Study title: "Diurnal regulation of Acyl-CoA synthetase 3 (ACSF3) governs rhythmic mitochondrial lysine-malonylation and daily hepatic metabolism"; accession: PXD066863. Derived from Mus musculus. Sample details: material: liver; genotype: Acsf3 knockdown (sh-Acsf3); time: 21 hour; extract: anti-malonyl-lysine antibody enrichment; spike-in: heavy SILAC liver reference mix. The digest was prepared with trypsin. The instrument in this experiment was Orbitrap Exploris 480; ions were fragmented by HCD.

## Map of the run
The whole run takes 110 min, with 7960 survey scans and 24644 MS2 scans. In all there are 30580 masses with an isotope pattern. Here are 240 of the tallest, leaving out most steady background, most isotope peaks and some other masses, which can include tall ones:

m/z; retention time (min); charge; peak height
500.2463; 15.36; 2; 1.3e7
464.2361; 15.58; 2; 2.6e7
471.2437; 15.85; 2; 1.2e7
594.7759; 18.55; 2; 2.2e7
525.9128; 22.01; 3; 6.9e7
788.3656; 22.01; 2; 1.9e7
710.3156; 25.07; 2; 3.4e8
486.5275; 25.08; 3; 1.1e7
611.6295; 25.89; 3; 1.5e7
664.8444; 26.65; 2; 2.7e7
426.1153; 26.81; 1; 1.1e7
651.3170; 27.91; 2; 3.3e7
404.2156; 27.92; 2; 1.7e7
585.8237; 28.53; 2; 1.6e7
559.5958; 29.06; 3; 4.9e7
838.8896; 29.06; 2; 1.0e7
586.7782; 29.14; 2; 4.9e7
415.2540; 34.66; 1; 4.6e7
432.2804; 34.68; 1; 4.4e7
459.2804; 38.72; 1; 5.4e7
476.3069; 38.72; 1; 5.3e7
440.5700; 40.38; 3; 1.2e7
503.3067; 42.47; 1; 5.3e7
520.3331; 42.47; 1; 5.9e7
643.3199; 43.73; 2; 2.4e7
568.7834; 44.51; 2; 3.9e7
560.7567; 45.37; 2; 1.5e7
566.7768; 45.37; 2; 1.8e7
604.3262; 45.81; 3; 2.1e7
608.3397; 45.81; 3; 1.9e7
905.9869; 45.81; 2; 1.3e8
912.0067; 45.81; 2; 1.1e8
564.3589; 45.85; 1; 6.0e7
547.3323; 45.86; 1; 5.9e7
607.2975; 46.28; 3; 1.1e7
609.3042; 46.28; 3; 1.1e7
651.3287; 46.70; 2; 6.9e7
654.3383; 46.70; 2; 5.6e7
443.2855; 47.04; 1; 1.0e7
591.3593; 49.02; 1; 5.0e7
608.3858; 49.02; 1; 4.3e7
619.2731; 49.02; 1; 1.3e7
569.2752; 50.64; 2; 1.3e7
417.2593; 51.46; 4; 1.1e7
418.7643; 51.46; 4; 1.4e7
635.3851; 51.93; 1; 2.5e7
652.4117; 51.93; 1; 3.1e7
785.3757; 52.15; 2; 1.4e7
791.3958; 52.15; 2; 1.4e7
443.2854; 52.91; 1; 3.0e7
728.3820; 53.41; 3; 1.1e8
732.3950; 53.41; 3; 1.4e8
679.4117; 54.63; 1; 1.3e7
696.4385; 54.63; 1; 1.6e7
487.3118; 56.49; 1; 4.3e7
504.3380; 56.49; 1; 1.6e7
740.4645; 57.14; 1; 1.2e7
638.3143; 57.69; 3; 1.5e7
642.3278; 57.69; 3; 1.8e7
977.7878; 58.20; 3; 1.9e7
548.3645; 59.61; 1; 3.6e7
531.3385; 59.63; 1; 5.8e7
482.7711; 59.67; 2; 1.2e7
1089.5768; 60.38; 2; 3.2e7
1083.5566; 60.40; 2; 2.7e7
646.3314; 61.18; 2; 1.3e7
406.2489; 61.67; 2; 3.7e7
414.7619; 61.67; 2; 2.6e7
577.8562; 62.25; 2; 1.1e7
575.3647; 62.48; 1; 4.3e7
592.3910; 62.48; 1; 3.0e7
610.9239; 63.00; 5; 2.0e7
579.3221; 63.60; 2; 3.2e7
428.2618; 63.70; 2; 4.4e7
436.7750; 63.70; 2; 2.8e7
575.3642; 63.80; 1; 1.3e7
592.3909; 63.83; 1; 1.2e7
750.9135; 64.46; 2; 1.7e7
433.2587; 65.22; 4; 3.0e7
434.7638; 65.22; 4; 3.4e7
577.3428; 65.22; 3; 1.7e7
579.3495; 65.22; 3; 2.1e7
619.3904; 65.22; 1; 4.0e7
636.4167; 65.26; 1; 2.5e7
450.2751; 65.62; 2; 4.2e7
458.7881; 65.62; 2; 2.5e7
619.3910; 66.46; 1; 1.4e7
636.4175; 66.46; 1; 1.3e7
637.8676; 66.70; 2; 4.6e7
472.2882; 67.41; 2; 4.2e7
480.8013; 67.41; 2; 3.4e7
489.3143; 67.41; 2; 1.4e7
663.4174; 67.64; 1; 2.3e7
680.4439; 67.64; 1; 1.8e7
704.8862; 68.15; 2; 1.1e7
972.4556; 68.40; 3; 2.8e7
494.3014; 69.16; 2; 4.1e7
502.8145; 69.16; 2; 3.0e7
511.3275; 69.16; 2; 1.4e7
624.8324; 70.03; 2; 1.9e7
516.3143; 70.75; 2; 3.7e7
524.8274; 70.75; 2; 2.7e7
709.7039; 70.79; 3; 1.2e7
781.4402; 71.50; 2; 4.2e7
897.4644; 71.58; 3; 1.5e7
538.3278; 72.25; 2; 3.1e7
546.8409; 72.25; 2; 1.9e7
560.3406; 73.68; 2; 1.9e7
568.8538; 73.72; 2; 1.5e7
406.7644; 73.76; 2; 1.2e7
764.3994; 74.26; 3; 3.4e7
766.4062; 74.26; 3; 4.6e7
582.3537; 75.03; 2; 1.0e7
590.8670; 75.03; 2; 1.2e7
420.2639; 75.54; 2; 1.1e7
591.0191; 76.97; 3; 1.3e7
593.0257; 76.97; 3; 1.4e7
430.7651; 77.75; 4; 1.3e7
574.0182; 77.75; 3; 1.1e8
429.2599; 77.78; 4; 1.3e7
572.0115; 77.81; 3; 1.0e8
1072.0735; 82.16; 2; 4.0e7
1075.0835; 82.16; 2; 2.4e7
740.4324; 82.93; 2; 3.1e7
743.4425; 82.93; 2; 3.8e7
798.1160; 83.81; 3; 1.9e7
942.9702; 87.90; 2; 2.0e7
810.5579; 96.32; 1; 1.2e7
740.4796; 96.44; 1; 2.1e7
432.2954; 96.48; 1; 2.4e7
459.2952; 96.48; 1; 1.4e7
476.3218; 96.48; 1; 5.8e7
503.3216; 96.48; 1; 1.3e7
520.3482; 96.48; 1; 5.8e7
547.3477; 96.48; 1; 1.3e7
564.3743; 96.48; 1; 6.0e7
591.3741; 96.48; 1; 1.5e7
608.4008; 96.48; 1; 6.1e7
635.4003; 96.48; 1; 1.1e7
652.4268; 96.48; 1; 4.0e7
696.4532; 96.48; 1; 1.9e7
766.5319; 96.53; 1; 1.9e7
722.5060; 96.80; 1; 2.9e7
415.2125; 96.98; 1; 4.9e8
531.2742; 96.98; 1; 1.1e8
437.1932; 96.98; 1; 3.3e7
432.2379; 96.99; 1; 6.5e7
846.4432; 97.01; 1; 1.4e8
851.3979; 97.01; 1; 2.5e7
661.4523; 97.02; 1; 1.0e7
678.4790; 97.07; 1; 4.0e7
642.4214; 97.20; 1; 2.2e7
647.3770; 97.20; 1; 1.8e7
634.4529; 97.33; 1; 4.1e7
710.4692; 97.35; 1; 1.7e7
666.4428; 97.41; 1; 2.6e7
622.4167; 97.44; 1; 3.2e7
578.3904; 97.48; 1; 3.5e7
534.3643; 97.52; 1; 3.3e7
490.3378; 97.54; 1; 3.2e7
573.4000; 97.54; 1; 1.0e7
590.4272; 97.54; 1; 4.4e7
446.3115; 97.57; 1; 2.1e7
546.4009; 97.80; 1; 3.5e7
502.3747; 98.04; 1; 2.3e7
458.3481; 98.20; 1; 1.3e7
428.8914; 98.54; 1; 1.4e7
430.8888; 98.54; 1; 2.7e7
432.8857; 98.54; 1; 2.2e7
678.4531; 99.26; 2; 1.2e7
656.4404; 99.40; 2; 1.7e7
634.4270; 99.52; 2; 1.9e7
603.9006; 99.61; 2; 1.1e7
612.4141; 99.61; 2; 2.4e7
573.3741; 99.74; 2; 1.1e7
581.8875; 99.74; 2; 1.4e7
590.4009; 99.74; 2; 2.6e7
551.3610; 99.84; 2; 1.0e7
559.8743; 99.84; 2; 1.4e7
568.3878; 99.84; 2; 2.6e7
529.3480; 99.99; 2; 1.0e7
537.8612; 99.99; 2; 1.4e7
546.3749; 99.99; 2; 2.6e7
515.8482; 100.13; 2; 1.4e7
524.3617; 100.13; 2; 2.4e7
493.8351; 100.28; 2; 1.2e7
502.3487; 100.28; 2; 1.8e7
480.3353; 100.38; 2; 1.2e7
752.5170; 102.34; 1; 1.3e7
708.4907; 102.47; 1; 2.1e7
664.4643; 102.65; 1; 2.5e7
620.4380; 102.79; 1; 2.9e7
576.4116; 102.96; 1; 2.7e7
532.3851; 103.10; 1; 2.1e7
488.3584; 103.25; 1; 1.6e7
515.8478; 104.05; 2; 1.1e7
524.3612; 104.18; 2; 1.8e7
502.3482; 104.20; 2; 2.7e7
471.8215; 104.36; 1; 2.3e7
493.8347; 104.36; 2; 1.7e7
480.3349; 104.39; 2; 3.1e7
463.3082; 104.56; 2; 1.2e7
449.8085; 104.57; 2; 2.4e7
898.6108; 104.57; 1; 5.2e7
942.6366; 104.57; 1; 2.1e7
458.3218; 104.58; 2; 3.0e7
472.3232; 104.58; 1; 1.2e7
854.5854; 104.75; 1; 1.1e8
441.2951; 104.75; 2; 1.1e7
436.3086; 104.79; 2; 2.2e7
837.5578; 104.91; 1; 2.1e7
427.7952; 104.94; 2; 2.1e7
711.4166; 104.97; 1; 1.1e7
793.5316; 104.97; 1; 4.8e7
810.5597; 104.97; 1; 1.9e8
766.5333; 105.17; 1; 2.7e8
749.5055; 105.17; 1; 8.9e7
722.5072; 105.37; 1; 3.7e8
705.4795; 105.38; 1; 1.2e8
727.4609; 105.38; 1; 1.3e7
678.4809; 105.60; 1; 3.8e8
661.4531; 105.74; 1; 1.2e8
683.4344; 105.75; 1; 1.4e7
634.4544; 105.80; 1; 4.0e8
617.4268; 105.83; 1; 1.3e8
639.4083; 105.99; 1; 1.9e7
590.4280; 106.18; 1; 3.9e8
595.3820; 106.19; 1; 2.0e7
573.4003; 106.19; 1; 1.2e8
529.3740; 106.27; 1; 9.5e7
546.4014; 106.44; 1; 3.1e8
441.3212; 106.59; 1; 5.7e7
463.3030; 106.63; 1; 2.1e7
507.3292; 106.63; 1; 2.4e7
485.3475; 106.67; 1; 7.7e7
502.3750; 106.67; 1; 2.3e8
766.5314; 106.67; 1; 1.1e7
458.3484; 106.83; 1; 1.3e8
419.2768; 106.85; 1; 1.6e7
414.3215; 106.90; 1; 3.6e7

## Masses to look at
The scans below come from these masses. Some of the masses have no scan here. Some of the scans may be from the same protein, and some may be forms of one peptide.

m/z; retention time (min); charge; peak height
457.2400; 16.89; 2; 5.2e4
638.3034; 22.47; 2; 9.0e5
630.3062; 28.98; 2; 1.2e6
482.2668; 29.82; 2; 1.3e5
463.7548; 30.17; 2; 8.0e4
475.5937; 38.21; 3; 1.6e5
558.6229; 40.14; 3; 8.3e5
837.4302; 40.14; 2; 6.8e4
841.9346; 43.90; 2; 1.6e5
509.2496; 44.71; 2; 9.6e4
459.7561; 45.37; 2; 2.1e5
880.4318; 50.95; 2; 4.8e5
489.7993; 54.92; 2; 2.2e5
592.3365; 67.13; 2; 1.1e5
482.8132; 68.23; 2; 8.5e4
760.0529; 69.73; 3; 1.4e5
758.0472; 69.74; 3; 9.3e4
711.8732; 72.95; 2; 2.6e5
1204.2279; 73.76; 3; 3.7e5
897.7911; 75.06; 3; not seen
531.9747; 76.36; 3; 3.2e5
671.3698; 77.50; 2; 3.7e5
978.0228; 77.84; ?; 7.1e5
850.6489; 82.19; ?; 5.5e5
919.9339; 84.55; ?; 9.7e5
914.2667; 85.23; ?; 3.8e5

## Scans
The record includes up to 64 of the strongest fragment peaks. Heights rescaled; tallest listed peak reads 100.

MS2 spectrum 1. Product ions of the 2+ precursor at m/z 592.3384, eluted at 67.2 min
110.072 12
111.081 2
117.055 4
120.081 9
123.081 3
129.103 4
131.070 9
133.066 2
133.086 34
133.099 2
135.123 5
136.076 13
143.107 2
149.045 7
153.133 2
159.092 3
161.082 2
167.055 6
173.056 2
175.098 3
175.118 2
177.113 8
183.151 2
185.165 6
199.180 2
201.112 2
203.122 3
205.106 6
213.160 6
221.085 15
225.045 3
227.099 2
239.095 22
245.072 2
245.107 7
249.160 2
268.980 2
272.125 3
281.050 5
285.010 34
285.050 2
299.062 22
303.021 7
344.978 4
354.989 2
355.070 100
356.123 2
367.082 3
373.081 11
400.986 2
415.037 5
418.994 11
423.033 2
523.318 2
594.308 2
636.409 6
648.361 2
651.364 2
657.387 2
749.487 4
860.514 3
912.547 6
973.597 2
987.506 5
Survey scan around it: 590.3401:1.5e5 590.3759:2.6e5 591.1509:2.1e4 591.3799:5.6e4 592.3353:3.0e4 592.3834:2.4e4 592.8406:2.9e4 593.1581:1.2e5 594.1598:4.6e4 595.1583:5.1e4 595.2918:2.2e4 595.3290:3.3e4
Marked peaks:
y1 +K(+6.02): 153.133
y5: 523.318
y6 +L: 636.409
y7 +I: 749.487
y8 +Y: 912.547
b2 +DG: 173.056
b3 +V: 272.125
y1-H2O: 135.123
imm(Y): 136.076
Proposed sequence: DGVYILDLAAK(+6.02)
Confidence: likely

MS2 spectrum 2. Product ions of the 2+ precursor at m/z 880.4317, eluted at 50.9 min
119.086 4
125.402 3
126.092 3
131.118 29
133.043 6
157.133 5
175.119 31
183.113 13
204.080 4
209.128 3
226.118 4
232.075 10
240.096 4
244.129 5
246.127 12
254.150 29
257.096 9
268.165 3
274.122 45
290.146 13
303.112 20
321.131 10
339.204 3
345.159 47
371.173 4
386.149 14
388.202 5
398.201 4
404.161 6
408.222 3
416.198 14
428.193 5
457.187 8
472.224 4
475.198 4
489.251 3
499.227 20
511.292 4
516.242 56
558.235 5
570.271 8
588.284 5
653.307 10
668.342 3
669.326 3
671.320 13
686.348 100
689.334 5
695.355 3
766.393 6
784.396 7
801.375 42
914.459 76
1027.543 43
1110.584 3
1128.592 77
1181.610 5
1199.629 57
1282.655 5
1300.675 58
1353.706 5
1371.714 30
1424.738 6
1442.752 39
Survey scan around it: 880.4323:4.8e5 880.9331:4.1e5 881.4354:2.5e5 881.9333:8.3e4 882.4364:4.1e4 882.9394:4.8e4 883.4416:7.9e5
Marked peaks:
y1 +R: 175.119
y2 +D: 290.146
y4 +PE: 516.242
b2 +LC(+57.02): 274.122
b3 +A: 345.159
b4 +A: 416.198
b6 +TA: 588.284
b7 +T: 689.334
b6-H2O: 570.271
b7-H2O: 671.320
b8-H2O: 784.396
a2: 246.127
a4: 388.202
int(AAT-H2O): 226.118
int(AAT): 244.129
int(C(+57.02)AA): 303.112
int(C(+57.02)AAT): 404.161
imm(C(cam)): 133.043
Proposed sequence: LC(+57.02)AATATILDK(+86.00)PEDR
Confidence: near certain

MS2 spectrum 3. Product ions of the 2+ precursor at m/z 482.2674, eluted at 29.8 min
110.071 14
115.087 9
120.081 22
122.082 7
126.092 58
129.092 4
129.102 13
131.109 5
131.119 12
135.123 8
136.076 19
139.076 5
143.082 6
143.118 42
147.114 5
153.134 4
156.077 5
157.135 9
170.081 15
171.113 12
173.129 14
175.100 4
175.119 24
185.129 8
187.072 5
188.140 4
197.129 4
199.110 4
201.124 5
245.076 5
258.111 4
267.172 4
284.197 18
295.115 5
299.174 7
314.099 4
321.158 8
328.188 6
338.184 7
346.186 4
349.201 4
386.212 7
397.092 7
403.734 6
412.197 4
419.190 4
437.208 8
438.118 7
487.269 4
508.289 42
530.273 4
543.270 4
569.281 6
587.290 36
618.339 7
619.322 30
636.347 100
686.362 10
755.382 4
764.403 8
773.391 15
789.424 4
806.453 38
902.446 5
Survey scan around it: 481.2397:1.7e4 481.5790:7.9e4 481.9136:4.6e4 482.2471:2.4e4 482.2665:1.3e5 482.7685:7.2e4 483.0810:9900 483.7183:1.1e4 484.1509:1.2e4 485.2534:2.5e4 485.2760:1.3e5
Marked peaks:
y1 +R: 175.119
y2 +Y: 338.184
y4 +GL: 508.289
y5 +Q: 636.347
b2 +LK(+86.00): 328.188
b6: 789.424
y2-NH3: 321.158
y5-NH3: 619.322
b6-H2O(2+): 386.212
int(QGL): 299.174
imm(Y): 136.076
Proposed sequence: LK(+86.00)QGLYR
Confidence: very likely

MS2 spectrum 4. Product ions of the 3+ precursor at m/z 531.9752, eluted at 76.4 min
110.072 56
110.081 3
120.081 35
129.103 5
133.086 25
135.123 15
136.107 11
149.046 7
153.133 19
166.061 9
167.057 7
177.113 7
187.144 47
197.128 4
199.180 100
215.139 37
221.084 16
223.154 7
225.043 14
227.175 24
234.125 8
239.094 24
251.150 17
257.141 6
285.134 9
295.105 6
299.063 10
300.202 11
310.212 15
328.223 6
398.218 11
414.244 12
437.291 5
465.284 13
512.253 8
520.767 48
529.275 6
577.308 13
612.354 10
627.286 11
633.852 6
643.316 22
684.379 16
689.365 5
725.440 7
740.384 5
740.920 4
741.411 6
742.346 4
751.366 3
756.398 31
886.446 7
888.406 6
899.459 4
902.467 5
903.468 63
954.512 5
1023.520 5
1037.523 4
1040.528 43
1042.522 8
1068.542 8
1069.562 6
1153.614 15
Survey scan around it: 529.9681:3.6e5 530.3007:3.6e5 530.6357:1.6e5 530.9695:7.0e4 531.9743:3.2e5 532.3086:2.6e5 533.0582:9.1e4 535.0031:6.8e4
Marked peaks:
y1 +K(+6.02): 153.133
y2 +F: 300.202
y3 +N: 414.244
y4 +D: 529.275
y5 +N: 643.316
y6 +I: 756.398
y7 +F: 903.468
y8 +H: 1040.528
y8(2+): 520.767
y9 +I: 1153.614
y9(2+): 577.308
y10(2+) +I: 633.852
y11(2+) +T: 684.379
y12(2+) +L: 740.920
b2 +LL: 227.175
b3 +T: 328.223
y1-H2O: 135.123
y1-NH3: 136.107
y7-NH3: 886.446
b3-H2O: 310.212
a2: 199.180
int(LT-CO): 187.144
int(LT-H2O): 197.128
int(LT): 215.139
int(IH-CO): 223.154
int(IH): 251.150
int(HF-CO): 257.141
int(HF): 285.134
int(IHF): 398.218
int(TIIH): 465.284
imm(H): 110.072
imm(F): 120.081
Proposed sequence: LLTIIHFINDNFK(+6.02)
Confidence: near certain

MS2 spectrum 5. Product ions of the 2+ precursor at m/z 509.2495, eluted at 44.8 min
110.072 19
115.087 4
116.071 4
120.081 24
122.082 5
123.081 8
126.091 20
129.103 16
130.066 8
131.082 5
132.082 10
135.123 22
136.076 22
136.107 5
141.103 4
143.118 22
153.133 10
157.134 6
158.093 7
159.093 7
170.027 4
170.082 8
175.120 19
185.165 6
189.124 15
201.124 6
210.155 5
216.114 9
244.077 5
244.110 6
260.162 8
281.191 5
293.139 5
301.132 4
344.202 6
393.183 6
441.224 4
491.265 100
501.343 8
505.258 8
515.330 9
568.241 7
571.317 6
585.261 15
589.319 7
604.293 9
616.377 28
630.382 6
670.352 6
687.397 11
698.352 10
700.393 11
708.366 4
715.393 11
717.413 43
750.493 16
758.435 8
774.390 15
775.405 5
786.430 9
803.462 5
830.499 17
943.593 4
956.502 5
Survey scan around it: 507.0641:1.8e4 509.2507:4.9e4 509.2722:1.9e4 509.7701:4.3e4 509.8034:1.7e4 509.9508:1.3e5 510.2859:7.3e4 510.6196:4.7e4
Marked peaks:
y1 +K(+6.02): 153.133
y2 +G: 210.155
y3 +A: 281.191
y4 +C(+57.02): 441.224
y5 +Y: 604.293
y7 +GL: 774.390
b2 +GW: 244.110
b3 +G: 301.132
y1-H2O: 135.123
y1-NH3: 136.107
a2: 216.114
imm(Y): 136.076
imm(W): 159.093
Proposed sequence: GWGLYC(+57.02)AGK(+6.02)
Confidence: very likely

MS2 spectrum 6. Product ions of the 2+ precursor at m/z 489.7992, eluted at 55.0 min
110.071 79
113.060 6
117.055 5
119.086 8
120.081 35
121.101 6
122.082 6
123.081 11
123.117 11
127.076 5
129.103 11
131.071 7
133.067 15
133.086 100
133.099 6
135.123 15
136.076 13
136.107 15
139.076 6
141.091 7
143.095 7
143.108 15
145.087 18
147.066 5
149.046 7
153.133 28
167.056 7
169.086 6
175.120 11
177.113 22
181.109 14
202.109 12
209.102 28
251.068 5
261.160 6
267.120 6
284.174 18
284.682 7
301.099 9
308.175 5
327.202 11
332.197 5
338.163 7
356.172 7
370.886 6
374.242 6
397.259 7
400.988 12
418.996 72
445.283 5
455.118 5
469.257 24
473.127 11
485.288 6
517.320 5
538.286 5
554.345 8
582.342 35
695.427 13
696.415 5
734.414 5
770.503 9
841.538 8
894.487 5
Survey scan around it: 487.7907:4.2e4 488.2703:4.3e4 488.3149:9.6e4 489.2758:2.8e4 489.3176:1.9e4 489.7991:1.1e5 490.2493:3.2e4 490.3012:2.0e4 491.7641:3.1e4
Marked peaks:
y1 +K(+6.02): 153.133
y2 +M: 284.174
y3 +L: 397.259
y6 +FLI: 770.503
y7 +A: 841.538
b2 +HA: 209.102
b3 +F: 356.172
b4 +L: 469.257
b5 +I: 582.342
b6 +L: 695.427
y1-H2O: 135.123
y1-NH3: 136.107
b3-H2O: 338.163
a2: 181.109
a5: 554.345
int(AFL): 332.197
int(AFLI): 445.283
imm(H): 110.071
imm(F): 120.081
Proposed sequence: HAFLILMK(+6.02)
Confidence: near certain

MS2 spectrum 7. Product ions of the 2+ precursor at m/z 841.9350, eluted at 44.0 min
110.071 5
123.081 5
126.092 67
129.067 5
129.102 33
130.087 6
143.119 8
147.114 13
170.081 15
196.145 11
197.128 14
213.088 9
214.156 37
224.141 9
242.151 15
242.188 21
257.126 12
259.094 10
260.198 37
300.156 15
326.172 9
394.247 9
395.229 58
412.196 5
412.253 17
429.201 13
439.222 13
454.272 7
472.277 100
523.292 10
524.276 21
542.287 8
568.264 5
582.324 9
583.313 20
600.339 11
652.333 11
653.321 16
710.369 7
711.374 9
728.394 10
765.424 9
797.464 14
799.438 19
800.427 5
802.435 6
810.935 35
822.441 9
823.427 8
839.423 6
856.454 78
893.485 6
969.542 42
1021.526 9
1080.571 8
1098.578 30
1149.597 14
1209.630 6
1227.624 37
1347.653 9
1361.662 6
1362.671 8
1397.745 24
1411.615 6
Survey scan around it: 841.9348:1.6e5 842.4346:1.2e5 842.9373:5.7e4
Marked peaks:
y1 +K: 147.114
y2 +L: 260.198
y4 +PD: 472.277
y5 +Q: 600.339
y6 +Q: 728.394
y7 +A: 799.438
y8 +G: 856.454
y9 +L: 969.542
y10 +E: 1098.578
y11 +E: 1227.624
b2 +QL: 242.151
y1-H2O: 129.102
y1-NH3: 130.087
y2-H2O: 242.188
y4-H2O: 454.272
y5-H2O: 582.324
y5-NH3: 583.313
y6-NH3: 711.374
y8-NH3: 839.423
y10-H2O: 1080.571
y11-H2O: 1209.630
b2-H2O: 224.141
b3-NH3: 439.222
b4-NH3: 568.264
a2: 214.156
int(GA): 129.067
int(PD): 213.088
int(QQ): 257.126
int(EE): 259.094
int(ELG): 300.156
int(PDL): 326.172
int(EELG): 429.201
Proposed sequence: QLK(+86.00)EELGAQQPDLK
Confidence: near certain

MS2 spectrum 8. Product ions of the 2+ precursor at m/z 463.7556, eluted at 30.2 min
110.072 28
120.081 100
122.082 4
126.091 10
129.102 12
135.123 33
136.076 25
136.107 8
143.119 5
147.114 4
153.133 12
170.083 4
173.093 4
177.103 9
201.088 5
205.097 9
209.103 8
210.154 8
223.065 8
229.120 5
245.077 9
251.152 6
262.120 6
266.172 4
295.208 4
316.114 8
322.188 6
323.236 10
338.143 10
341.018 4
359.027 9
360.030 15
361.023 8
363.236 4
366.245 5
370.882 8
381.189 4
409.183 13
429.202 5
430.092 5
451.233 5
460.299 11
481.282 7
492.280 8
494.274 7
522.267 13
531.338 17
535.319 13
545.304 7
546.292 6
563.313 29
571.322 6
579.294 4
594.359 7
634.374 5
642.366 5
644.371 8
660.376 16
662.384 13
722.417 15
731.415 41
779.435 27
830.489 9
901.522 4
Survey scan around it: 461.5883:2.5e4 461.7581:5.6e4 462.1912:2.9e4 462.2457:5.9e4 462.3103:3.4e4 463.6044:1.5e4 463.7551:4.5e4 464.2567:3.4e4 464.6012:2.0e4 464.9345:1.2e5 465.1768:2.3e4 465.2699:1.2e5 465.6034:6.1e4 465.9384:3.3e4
Marked peaks:
y1 +K(+6.02): 153.133
y3 +AA: 295.208
y4 +A: 366.245
y6 +LD: 594.359
y8 +GA: 722.417
y9 +G: 779.435
b2 +FG: 205.097
b3 +G: 262.120
y1-H2O: 135.123
y1-NH3: 136.107
a2: 177.103
imm(F): 120.081
Proposed sequence: FGGALDAAAK(+6.02)
Confidence: near certain

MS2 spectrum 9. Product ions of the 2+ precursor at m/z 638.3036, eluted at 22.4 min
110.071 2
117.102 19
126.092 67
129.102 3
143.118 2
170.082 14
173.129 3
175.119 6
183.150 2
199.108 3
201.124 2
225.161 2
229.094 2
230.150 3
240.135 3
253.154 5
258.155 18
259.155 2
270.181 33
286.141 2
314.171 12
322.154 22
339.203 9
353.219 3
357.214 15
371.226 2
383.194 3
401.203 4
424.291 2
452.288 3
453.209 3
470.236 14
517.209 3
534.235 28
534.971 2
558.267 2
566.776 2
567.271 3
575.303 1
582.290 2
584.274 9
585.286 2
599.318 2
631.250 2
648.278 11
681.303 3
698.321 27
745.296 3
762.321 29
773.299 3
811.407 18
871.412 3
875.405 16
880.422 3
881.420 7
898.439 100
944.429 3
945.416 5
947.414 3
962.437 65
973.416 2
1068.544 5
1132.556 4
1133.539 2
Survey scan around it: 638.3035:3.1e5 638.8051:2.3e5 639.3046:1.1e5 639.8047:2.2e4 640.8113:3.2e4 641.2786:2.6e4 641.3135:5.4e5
Marked peaks:
y1 +R: 175.119
y2 +M(+15.99): 322.154
y4 +PD: 534.235
y5 +N: 648.278
y6 +N: 762.321
y7 +I: 875.405
y8 +S: 962.437
b2 +VK(+86.00): 314.171
b3 +S: 401.203
y2-CH4SO: 258.155
y4-CH4SO: 470.236
y4-NH3: 517.209
y5-NH3: 631.250
y6-CH4SO: 698.321
y6-NH3: 745.296
y7-CH4SO: 811.407
y8-CH4SO: 898.439
y8-H2O: 944.429
y8-NH3: 945.416
b3-H2O: 383.194
Proposed sequence: VK(+86.00)SINNPDM(+15.99)R
Confidence: near certain

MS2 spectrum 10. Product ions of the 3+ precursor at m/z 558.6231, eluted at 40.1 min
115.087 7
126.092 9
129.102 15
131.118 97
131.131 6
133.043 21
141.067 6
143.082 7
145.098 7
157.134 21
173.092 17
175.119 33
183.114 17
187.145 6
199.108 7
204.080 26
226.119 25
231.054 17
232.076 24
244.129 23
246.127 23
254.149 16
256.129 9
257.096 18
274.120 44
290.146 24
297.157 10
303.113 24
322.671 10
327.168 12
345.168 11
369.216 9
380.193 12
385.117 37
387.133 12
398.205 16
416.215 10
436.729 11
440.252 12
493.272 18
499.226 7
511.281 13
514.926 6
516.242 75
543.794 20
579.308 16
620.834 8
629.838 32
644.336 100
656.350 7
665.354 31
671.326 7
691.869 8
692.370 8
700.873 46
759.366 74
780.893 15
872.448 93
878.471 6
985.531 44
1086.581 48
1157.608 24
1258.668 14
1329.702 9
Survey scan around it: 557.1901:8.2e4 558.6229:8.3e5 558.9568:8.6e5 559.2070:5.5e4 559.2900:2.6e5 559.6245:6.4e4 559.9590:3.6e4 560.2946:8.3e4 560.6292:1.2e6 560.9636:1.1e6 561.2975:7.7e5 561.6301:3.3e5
Relative to scan 2, this peptide measures about 86.00 Da lighter. Shared peaks include scan 2's b2, y1, y2 and y4.
Marked peaks:
y1 +R: 175.119
y2 +D: 290.146
y4 +PE: 516.242
y5 +K: 644.336
y5(2+): 322.671
y6 +D: 759.366
y7 +L: 872.448
y7(2+): 436.729
y8 +I: 985.531
y8(2+): 493.272
y9 +T: 1086.581
y9(2+): 543.794
y10 +A: 1157.608
y10(2+): 579.308
y11 +T: 1258.668
y11(2+): 629.838
y12 +A: 1329.702
y12(2+): 665.354
y13(2+) +A: 700.873
y14(2+) +C(+57.02): 780.893
b2 +LC(+57.02): 274.120
y11-H2O(2+): 620.834
y12-H2O(2+): 656.350
y13-H2O(2+): 691.869
b7-H2O: 671.326
a2: 246.127
int(AA-CO): 115.087
int(AA): 143.082
int(AT-CO): 145.098
int(AT): 173.092
int(C(+57.02)A-CO): 204.080
int(C(+57.02)A): 232.076
int(DK): 244.129
int(C(+57.02)AA): 303.113
imm(C(cam)): 133.043
y13-H2O(2+)+i: 692.370
Proposed sequence: LC(+57.02)AATATILDKPEDR
Confidence: near certain

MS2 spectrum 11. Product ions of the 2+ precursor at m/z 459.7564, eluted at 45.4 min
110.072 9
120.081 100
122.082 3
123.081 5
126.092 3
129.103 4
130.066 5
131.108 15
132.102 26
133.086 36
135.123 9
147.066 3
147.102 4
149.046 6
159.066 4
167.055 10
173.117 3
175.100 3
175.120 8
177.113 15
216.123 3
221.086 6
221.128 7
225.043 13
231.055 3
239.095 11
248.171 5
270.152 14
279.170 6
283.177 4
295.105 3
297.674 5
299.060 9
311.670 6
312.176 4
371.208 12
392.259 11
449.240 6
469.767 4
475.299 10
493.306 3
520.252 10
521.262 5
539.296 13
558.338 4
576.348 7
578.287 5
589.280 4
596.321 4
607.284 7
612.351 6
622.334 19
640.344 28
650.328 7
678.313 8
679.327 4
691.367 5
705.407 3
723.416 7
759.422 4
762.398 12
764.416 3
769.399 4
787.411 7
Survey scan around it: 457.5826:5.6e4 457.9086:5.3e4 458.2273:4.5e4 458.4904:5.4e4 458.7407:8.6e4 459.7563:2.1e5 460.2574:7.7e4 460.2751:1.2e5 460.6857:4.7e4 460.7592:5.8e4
Marked peaks:
y1 +L: 132.102
y2 +F: 279.170
b4: 392.259
b5 +M(+15.99): 539.296
b5(2+): 270.152
b6 +T: 640.344
b7 +F: 787.411
b2-NH3: 175.120
b5-CH4SO: 475.299
b6-CH4SO: 576.348
b6-H2O: 622.334
b6-H2O(2+): 311.670
b7-CH4SO: 723.416
b7-H2O: 769.399
a6: 612.351
a7: 759.422
imm(F): 120.081
Proposed sequence: K(+6.02)GTVM(+15.99)TFL
Confidence: very likely

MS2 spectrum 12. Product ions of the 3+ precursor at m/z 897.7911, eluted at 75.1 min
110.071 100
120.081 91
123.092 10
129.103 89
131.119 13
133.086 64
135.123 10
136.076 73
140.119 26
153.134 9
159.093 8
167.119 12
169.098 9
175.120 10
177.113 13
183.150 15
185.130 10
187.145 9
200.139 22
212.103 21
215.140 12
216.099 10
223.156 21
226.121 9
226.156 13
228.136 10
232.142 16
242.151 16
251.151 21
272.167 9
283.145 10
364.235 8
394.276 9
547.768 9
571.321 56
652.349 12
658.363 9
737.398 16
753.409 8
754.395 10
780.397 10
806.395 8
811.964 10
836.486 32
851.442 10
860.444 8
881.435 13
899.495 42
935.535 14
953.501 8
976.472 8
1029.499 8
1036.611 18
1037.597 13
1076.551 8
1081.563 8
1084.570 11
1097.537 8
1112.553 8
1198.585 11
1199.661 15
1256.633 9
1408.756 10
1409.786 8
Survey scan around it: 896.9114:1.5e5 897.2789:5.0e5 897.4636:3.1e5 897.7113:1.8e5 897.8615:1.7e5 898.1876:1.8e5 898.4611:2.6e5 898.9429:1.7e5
Marked peaks: no assignments
Proposed sequence: no reliable match

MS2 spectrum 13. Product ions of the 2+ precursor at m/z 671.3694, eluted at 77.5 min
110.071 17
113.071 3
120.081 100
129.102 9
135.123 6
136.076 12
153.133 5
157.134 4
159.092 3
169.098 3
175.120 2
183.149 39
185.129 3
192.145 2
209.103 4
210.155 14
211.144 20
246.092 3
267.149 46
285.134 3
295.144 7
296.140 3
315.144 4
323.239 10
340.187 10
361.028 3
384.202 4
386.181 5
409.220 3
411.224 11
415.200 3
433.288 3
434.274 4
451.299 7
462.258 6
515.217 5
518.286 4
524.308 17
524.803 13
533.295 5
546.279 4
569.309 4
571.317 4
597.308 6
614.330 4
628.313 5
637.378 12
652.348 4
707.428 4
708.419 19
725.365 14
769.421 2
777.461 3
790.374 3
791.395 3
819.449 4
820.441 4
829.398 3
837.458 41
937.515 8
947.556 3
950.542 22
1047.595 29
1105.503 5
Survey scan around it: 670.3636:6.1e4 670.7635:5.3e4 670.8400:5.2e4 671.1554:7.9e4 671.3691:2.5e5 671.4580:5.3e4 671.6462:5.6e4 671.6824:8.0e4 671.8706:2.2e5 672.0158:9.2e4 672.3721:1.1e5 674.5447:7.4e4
Marked peaks:
y1 +K(+6.02): 153.133
y2 +G: 210.155
y3 +I: 323.239
y4 +Q: 451.299
y5 +W: 637.378
y6 +A: 708.419
y7 +E: 837.458
y8 +L: 950.542
y9 +P: 1047.595
b2 +FF: 295.144
y1-H2O: 135.123
y2-H2O: 192.145
y4-H2O: 433.288
y4-NH3: 434.274
y7-H2O: 819.449
a2: 267.149
int(PL-CO): 183.149
int(PL): 211.144
int(WQ): 315.144
int(PLE): 340.187
int(AWQ): 386.181
int(PLEA): 411.224
int(PLEAW): 597.308
int(PLEAWQ): 725.365
imm(F): 120.081
imm(W): 159.092
Proposed sequence: FFPLEAWQIGK(+6.02)
Confidence: near certain

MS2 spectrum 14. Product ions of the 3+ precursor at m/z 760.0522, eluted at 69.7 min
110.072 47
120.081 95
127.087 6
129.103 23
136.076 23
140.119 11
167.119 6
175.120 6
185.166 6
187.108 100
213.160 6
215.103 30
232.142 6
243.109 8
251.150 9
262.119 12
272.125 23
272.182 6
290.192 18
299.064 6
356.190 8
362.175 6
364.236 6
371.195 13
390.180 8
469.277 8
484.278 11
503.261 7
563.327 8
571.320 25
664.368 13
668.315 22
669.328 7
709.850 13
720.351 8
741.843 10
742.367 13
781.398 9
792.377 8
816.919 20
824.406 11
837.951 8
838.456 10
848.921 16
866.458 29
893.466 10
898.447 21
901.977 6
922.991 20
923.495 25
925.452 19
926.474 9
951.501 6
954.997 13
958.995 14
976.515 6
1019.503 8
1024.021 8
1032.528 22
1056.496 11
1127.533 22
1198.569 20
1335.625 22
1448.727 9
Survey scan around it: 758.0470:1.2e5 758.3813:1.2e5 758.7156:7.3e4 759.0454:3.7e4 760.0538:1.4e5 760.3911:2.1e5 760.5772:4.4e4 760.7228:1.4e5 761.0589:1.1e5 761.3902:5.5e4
Marked peaks:
y2 +HK(+6.02): 290.192
y5 +SSV: 563.327
y6 +T: 664.368
y7 +C(+57.02): 824.406
y8 +T: 925.452
y9 +M: 1056.496
y10 +A: 1127.533
y11 +A: 1198.569
y12 +H: 1335.625
y12(2+): 668.315
y13 +I: 1448.727
y14(2+) +L: 781.398
y15(2+) +L: 837.951
y16(2+) +Q: 901.977
y17(2+) +N: 958.995
y18(2+) +F: 1032.528
b2 +DV: 215.103
b3 +F: 362.175
y2-H2O: 272.182
y16-NH3(2+): 893.466
y18-NH3(2+): 1024.021
a2: 187.108
int(NQ): 243.109
int(IH): 251.150
int(FN): 262.119
int(LIH): 364.236
int(FNQ): 390.180
int(NQLL): 469.277
int(FNQL): 503.261
imm(H): 110.072
imm(F): 120.081
y15(2+)+i: 838.456
Proposed sequence: DVFNQLLIHAAMTC(+57.02)TSSVHK(+6.02)
Confidence: near certain

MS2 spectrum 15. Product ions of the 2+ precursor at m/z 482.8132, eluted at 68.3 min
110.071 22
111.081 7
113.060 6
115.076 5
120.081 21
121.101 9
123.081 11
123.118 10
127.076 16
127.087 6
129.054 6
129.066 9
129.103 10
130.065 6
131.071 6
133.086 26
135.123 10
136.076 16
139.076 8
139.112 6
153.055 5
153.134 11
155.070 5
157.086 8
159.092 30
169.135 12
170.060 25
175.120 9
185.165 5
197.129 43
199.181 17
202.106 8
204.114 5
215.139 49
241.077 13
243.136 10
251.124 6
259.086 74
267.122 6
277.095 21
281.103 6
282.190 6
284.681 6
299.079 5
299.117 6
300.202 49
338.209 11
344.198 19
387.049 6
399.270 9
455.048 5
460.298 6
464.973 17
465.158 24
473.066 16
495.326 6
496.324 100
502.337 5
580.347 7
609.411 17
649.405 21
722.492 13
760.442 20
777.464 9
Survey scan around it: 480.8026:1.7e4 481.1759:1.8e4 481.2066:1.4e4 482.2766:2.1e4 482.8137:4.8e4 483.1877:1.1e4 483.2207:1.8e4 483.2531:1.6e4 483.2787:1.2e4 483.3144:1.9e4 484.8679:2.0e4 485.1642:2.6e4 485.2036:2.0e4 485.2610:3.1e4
Marked peaks:
y1 +K(+6.02): 153.134
y2 +F: 300.202
y3 +V: 399.270
y4 +P: 496.324
y5 +I: 609.411
y6 +L: 722.492
b2 +EI: 243.136
y1-H2O: 135.123
y2-H2O: 282.190
b3-H2O: 338.209
a2: 215.139
int(PVF): 344.198
imm(F): 120.081
Proposed sequence: EILIPVFK(+6.02)
Confidence: near certain

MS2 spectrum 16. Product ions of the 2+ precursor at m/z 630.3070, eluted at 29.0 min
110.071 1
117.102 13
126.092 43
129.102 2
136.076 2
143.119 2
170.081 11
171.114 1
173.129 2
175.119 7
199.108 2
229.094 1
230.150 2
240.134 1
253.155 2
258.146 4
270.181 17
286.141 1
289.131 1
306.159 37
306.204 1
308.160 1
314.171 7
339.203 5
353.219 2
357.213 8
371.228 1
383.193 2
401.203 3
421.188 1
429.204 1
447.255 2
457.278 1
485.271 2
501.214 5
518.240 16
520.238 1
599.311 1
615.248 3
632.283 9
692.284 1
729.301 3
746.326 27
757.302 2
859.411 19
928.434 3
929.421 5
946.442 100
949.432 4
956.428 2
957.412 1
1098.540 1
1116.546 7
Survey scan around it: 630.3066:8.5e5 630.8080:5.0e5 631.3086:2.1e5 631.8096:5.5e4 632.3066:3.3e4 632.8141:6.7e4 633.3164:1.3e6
Compared with scan 9, this peptide measures about 15.99 Da lighter. The peaks in common include that scan's b2, b3 and y1. Moved by the same mass: that scan's y2 to 306.159, y4 to 518.240, y5 to 632.283, y6 to 746.326, y7 to 859.411.
Marked peaks:
y1 +R: 175.119
y2 +M: 306.159
y3 +D: 421.188
y4 +P: 518.240
y5 +N: 632.283
y6 +N: 746.326
y7 +I: 859.411
y8 +S: 946.442
b2 +VK(+86.00): 314.171
b3 +S: 401.203
y2-NH3: 289.131
y4-NH3: 501.214
y6-NH3: 729.301
y8-H2O: 928.434
y8-NH3: 929.421
b3-H2O: 383.193
int(NN): 229.094
Proposed sequence: VK(+86.00)SINNPDMR
Confidence: near certain

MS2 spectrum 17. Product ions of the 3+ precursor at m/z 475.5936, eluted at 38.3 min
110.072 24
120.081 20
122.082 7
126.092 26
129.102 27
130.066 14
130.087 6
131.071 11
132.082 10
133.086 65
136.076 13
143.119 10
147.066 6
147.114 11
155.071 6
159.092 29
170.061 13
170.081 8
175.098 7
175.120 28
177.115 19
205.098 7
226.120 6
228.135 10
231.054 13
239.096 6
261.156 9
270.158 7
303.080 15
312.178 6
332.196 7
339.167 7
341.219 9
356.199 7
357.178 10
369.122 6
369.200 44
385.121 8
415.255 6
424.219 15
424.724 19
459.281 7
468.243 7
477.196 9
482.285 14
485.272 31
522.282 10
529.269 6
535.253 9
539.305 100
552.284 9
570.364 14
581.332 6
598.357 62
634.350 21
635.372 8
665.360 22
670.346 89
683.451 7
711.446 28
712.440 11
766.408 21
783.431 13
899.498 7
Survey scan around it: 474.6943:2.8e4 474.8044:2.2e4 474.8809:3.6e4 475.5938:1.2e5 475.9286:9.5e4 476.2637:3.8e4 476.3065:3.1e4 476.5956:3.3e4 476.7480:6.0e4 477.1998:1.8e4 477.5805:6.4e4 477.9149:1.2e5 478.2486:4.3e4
Marked peaks:
y1 +R: 175.120
y2 +H: 312.178
y3 +G: 369.200
y4 +I: 482.285
y5 +G: 539.305
y5(2+): 270.158
y6 +M: 670.346
y7 +I: 783.431
y5-NH3: 522.282
y7-NH3: 766.408
int(GIG): 228.135
imm(H): 110.072
Proposed sequence: KEGK(+86.00)LIMGIGHR
Confidence: very likely
Close rivals: K(+86.00)EGKLIMGIGHR [long shot]

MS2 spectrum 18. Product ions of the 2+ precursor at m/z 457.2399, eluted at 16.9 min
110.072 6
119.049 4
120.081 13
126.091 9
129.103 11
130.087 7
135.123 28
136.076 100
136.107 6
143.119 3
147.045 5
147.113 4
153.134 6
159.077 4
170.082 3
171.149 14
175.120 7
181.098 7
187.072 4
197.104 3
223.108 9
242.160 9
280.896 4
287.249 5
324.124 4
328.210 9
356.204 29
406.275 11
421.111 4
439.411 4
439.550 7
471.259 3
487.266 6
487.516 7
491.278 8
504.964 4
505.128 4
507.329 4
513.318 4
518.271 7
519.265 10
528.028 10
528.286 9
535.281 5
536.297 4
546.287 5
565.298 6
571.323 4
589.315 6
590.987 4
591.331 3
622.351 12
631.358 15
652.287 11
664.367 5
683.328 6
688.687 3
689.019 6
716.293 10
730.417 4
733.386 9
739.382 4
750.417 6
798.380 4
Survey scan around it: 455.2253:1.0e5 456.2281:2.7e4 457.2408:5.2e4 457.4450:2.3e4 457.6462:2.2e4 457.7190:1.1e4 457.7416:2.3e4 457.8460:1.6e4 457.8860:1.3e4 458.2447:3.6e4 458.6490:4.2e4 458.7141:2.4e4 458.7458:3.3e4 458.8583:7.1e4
Marked peaks:
y1 +K(+6.02): 153.134
y4 +PGV: 406.275
y5 +T: 507.329
y6 +D: 622.351
y7 +Q: 750.417
y1-H2O: 135.123
y1-NH3: 136.107
y7-NH3: 733.386
imm(Y): 136.076
Proposed sequence: YQDTPGVK(+6.02)
Confidence: very likely

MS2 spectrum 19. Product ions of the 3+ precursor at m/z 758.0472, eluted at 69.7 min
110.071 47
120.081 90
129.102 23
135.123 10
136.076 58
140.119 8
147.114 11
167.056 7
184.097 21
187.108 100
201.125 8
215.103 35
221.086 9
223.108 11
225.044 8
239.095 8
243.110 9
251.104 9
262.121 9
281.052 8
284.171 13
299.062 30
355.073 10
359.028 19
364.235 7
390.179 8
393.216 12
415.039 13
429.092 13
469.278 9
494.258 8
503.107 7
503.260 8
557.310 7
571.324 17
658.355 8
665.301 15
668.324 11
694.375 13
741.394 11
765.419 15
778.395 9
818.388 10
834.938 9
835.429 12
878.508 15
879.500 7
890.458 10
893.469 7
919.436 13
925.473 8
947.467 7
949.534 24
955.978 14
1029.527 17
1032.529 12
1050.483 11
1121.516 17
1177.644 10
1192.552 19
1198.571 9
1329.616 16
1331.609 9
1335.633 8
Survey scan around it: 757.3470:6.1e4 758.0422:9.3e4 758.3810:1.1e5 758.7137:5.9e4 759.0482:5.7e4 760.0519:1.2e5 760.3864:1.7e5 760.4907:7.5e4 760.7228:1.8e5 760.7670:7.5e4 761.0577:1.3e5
Against scan 14, this peptide measures about 6.02 Da lighter. Recurring here: scan 14's b2. Moved by the same mass: scan 14's y2 to 284.171, y5 to 557.310, y6 to 658.355, y7 to 818.388, y8 to 919.436.
Marked peaks:
y1 +K: 147.114
y2 +H: 284.171
y5 +SSV: 557.310
y6 +T: 658.355
y7 +C(+57.02): 818.388
y8 +T: 919.436
y9 +M: 1050.483
y10 +A: 1121.516
y11 +A: 1192.552
y12 +H: 1329.616
y12(2+): 665.301
y14(2+) +LI: 778.395
y15(2+) +L: 834.938
y17(2+) +NQ: 955.978
y18(2+) +F: 1029.527
b2 +DV: 215.103
y1-H2O: 129.102
y16-NH3(2+): 890.458
y17-NH3(2+): 947.467
a2: 187.108
int(NQ): 243.110
int(FN): 262.121
int(LIH): 364.235
int(FNQ): 390.179
int(NQLL): 469.278
imm(H): 110.071
imm(F): 120.081
Proposed sequence: DVFNQLLIHAAMTC(+57.02)TSSVHK
Confidence: near certain

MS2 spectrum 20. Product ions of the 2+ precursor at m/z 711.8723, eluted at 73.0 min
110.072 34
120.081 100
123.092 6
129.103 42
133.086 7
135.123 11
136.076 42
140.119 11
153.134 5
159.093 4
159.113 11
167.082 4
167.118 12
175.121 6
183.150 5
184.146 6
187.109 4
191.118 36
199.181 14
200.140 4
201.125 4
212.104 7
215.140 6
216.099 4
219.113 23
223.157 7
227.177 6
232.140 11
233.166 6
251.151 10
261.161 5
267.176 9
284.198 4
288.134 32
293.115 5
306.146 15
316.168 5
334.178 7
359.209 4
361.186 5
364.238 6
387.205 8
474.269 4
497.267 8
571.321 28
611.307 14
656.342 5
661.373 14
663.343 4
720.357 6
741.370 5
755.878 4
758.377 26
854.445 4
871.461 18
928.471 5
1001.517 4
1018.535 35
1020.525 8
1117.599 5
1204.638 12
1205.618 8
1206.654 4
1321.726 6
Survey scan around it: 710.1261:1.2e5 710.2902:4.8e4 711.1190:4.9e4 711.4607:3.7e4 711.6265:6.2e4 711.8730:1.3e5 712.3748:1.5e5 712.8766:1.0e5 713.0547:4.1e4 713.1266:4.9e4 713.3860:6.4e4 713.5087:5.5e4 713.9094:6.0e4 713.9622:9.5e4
Marked peaks:
y1 +K(+6.02): 153.134
y2 +N: 267.176
y4 +TE: 497.267
y5 +N: 611.307
y6 +F: 758.377
y7 +L: 871.461
y8 +F: 1018.535
y9 +V: 1117.599
y10 +S: 1204.638
b2 +AF: 219.113
b3 +S: 306.146
y1-H2O: 135.123
y7-NH3: 854.445
y8-NH3: 1001.517
b3-H2O: 288.134
b4-H2O: 387.205
a2: 191.118
int(SV-CO): 159.113
int(SV): 187.109
int(NT): 216.099
int(FL-CO): 233.166
int(FL): 261.161
int(FSV-H2O): 316.168
int(FSV): 334.178
imm(F): 120.081
Proposed sequence: AFSVFLFNTENK(+6.02)
Confidence: near certain

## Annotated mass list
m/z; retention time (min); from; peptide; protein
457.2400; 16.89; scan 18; YQDTPGVK(+6.02); Acly
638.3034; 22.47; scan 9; VK(+86.00)SINNPDM(+15.99)R; Acly
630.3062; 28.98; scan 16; VK(+86.00)SINNPDMR; Acly
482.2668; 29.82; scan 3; LK(+86.00)QGLYR; Acly
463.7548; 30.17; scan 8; FGGALDAAAK(+6.02); Acly
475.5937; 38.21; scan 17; KEGK(+86.00)LIMGIGHR (site uncertain); Acly
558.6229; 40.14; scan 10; LC(+57.02)AATATILDKPEDR; Ddt
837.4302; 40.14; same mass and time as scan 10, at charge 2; LC(+57.02)AATATILDKPEDR; Ddt
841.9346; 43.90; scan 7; QLK(+86.00)EELGAQQPDLK; Spr
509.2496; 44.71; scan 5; GWGLYC(+57.02)AGK(+6.02); Spr
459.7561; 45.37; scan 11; K(+6.02)GTVM(+15.99)TFL; Ddt
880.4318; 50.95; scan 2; LC(+57.02)AATATILDK(+86.00)PEDR; Ddt
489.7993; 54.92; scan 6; HAFLILMK(+6.02); Cyp2f2
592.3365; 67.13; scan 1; DGVYILDLAAK(+6.02) (uncertain); Acly, if the peptide is right
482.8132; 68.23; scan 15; EILIPVFK(+6.02); Acly
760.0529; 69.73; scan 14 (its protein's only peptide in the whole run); DVFNQLLIHAAMTC(+57.02)TSSVHK(+6.02); Ttc38 (rests on one peptide)
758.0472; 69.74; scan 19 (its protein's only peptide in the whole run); DVFNQLLIHAAMTC(+57.02)TSSVHK; Ttc38 (rests on one peptide)
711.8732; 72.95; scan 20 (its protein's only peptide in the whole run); AFSVFLFNTENK(+6.02); Idi1 (rests on one peptide)
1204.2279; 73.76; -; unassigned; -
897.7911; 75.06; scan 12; unassigned; -
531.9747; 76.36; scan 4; LLTIIHFINDNFK(+6.02); Cyp2f2
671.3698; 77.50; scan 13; FFPLEAWQIGK(+6.02); Ddt
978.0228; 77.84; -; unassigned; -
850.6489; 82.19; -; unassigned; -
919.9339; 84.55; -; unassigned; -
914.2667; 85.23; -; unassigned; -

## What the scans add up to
- Scans 2, 10, 11 and 13: 3 peptides of D-dopachrome decarboxylase (Ddt, O35215). These scans cover residues 23-37 and 100-118 of its 118 residues.
- Scans 3, 8, 9, 15, 16, 17 and 18: 6 peptides of ATP-citrate synthase (Acly, Q91V92). These scans cover residues 537-544, 694-701, 925-934, 955-976 and 1069-1075 of its 1091 residues. Scan 1 may belong here too.
- Scans 4 and 6: 2 peptides of Cytochrome P450 2F2 (Cyp2f2, P33267). These scans cover residues 195-207 and 309-316 of its 491 residues.
- Scans 5 and 7: 2 peptides of Sepiapterin reductase (Spr, Q64105). These scans cover residues 50-63 and 167-175 of its 261 residues.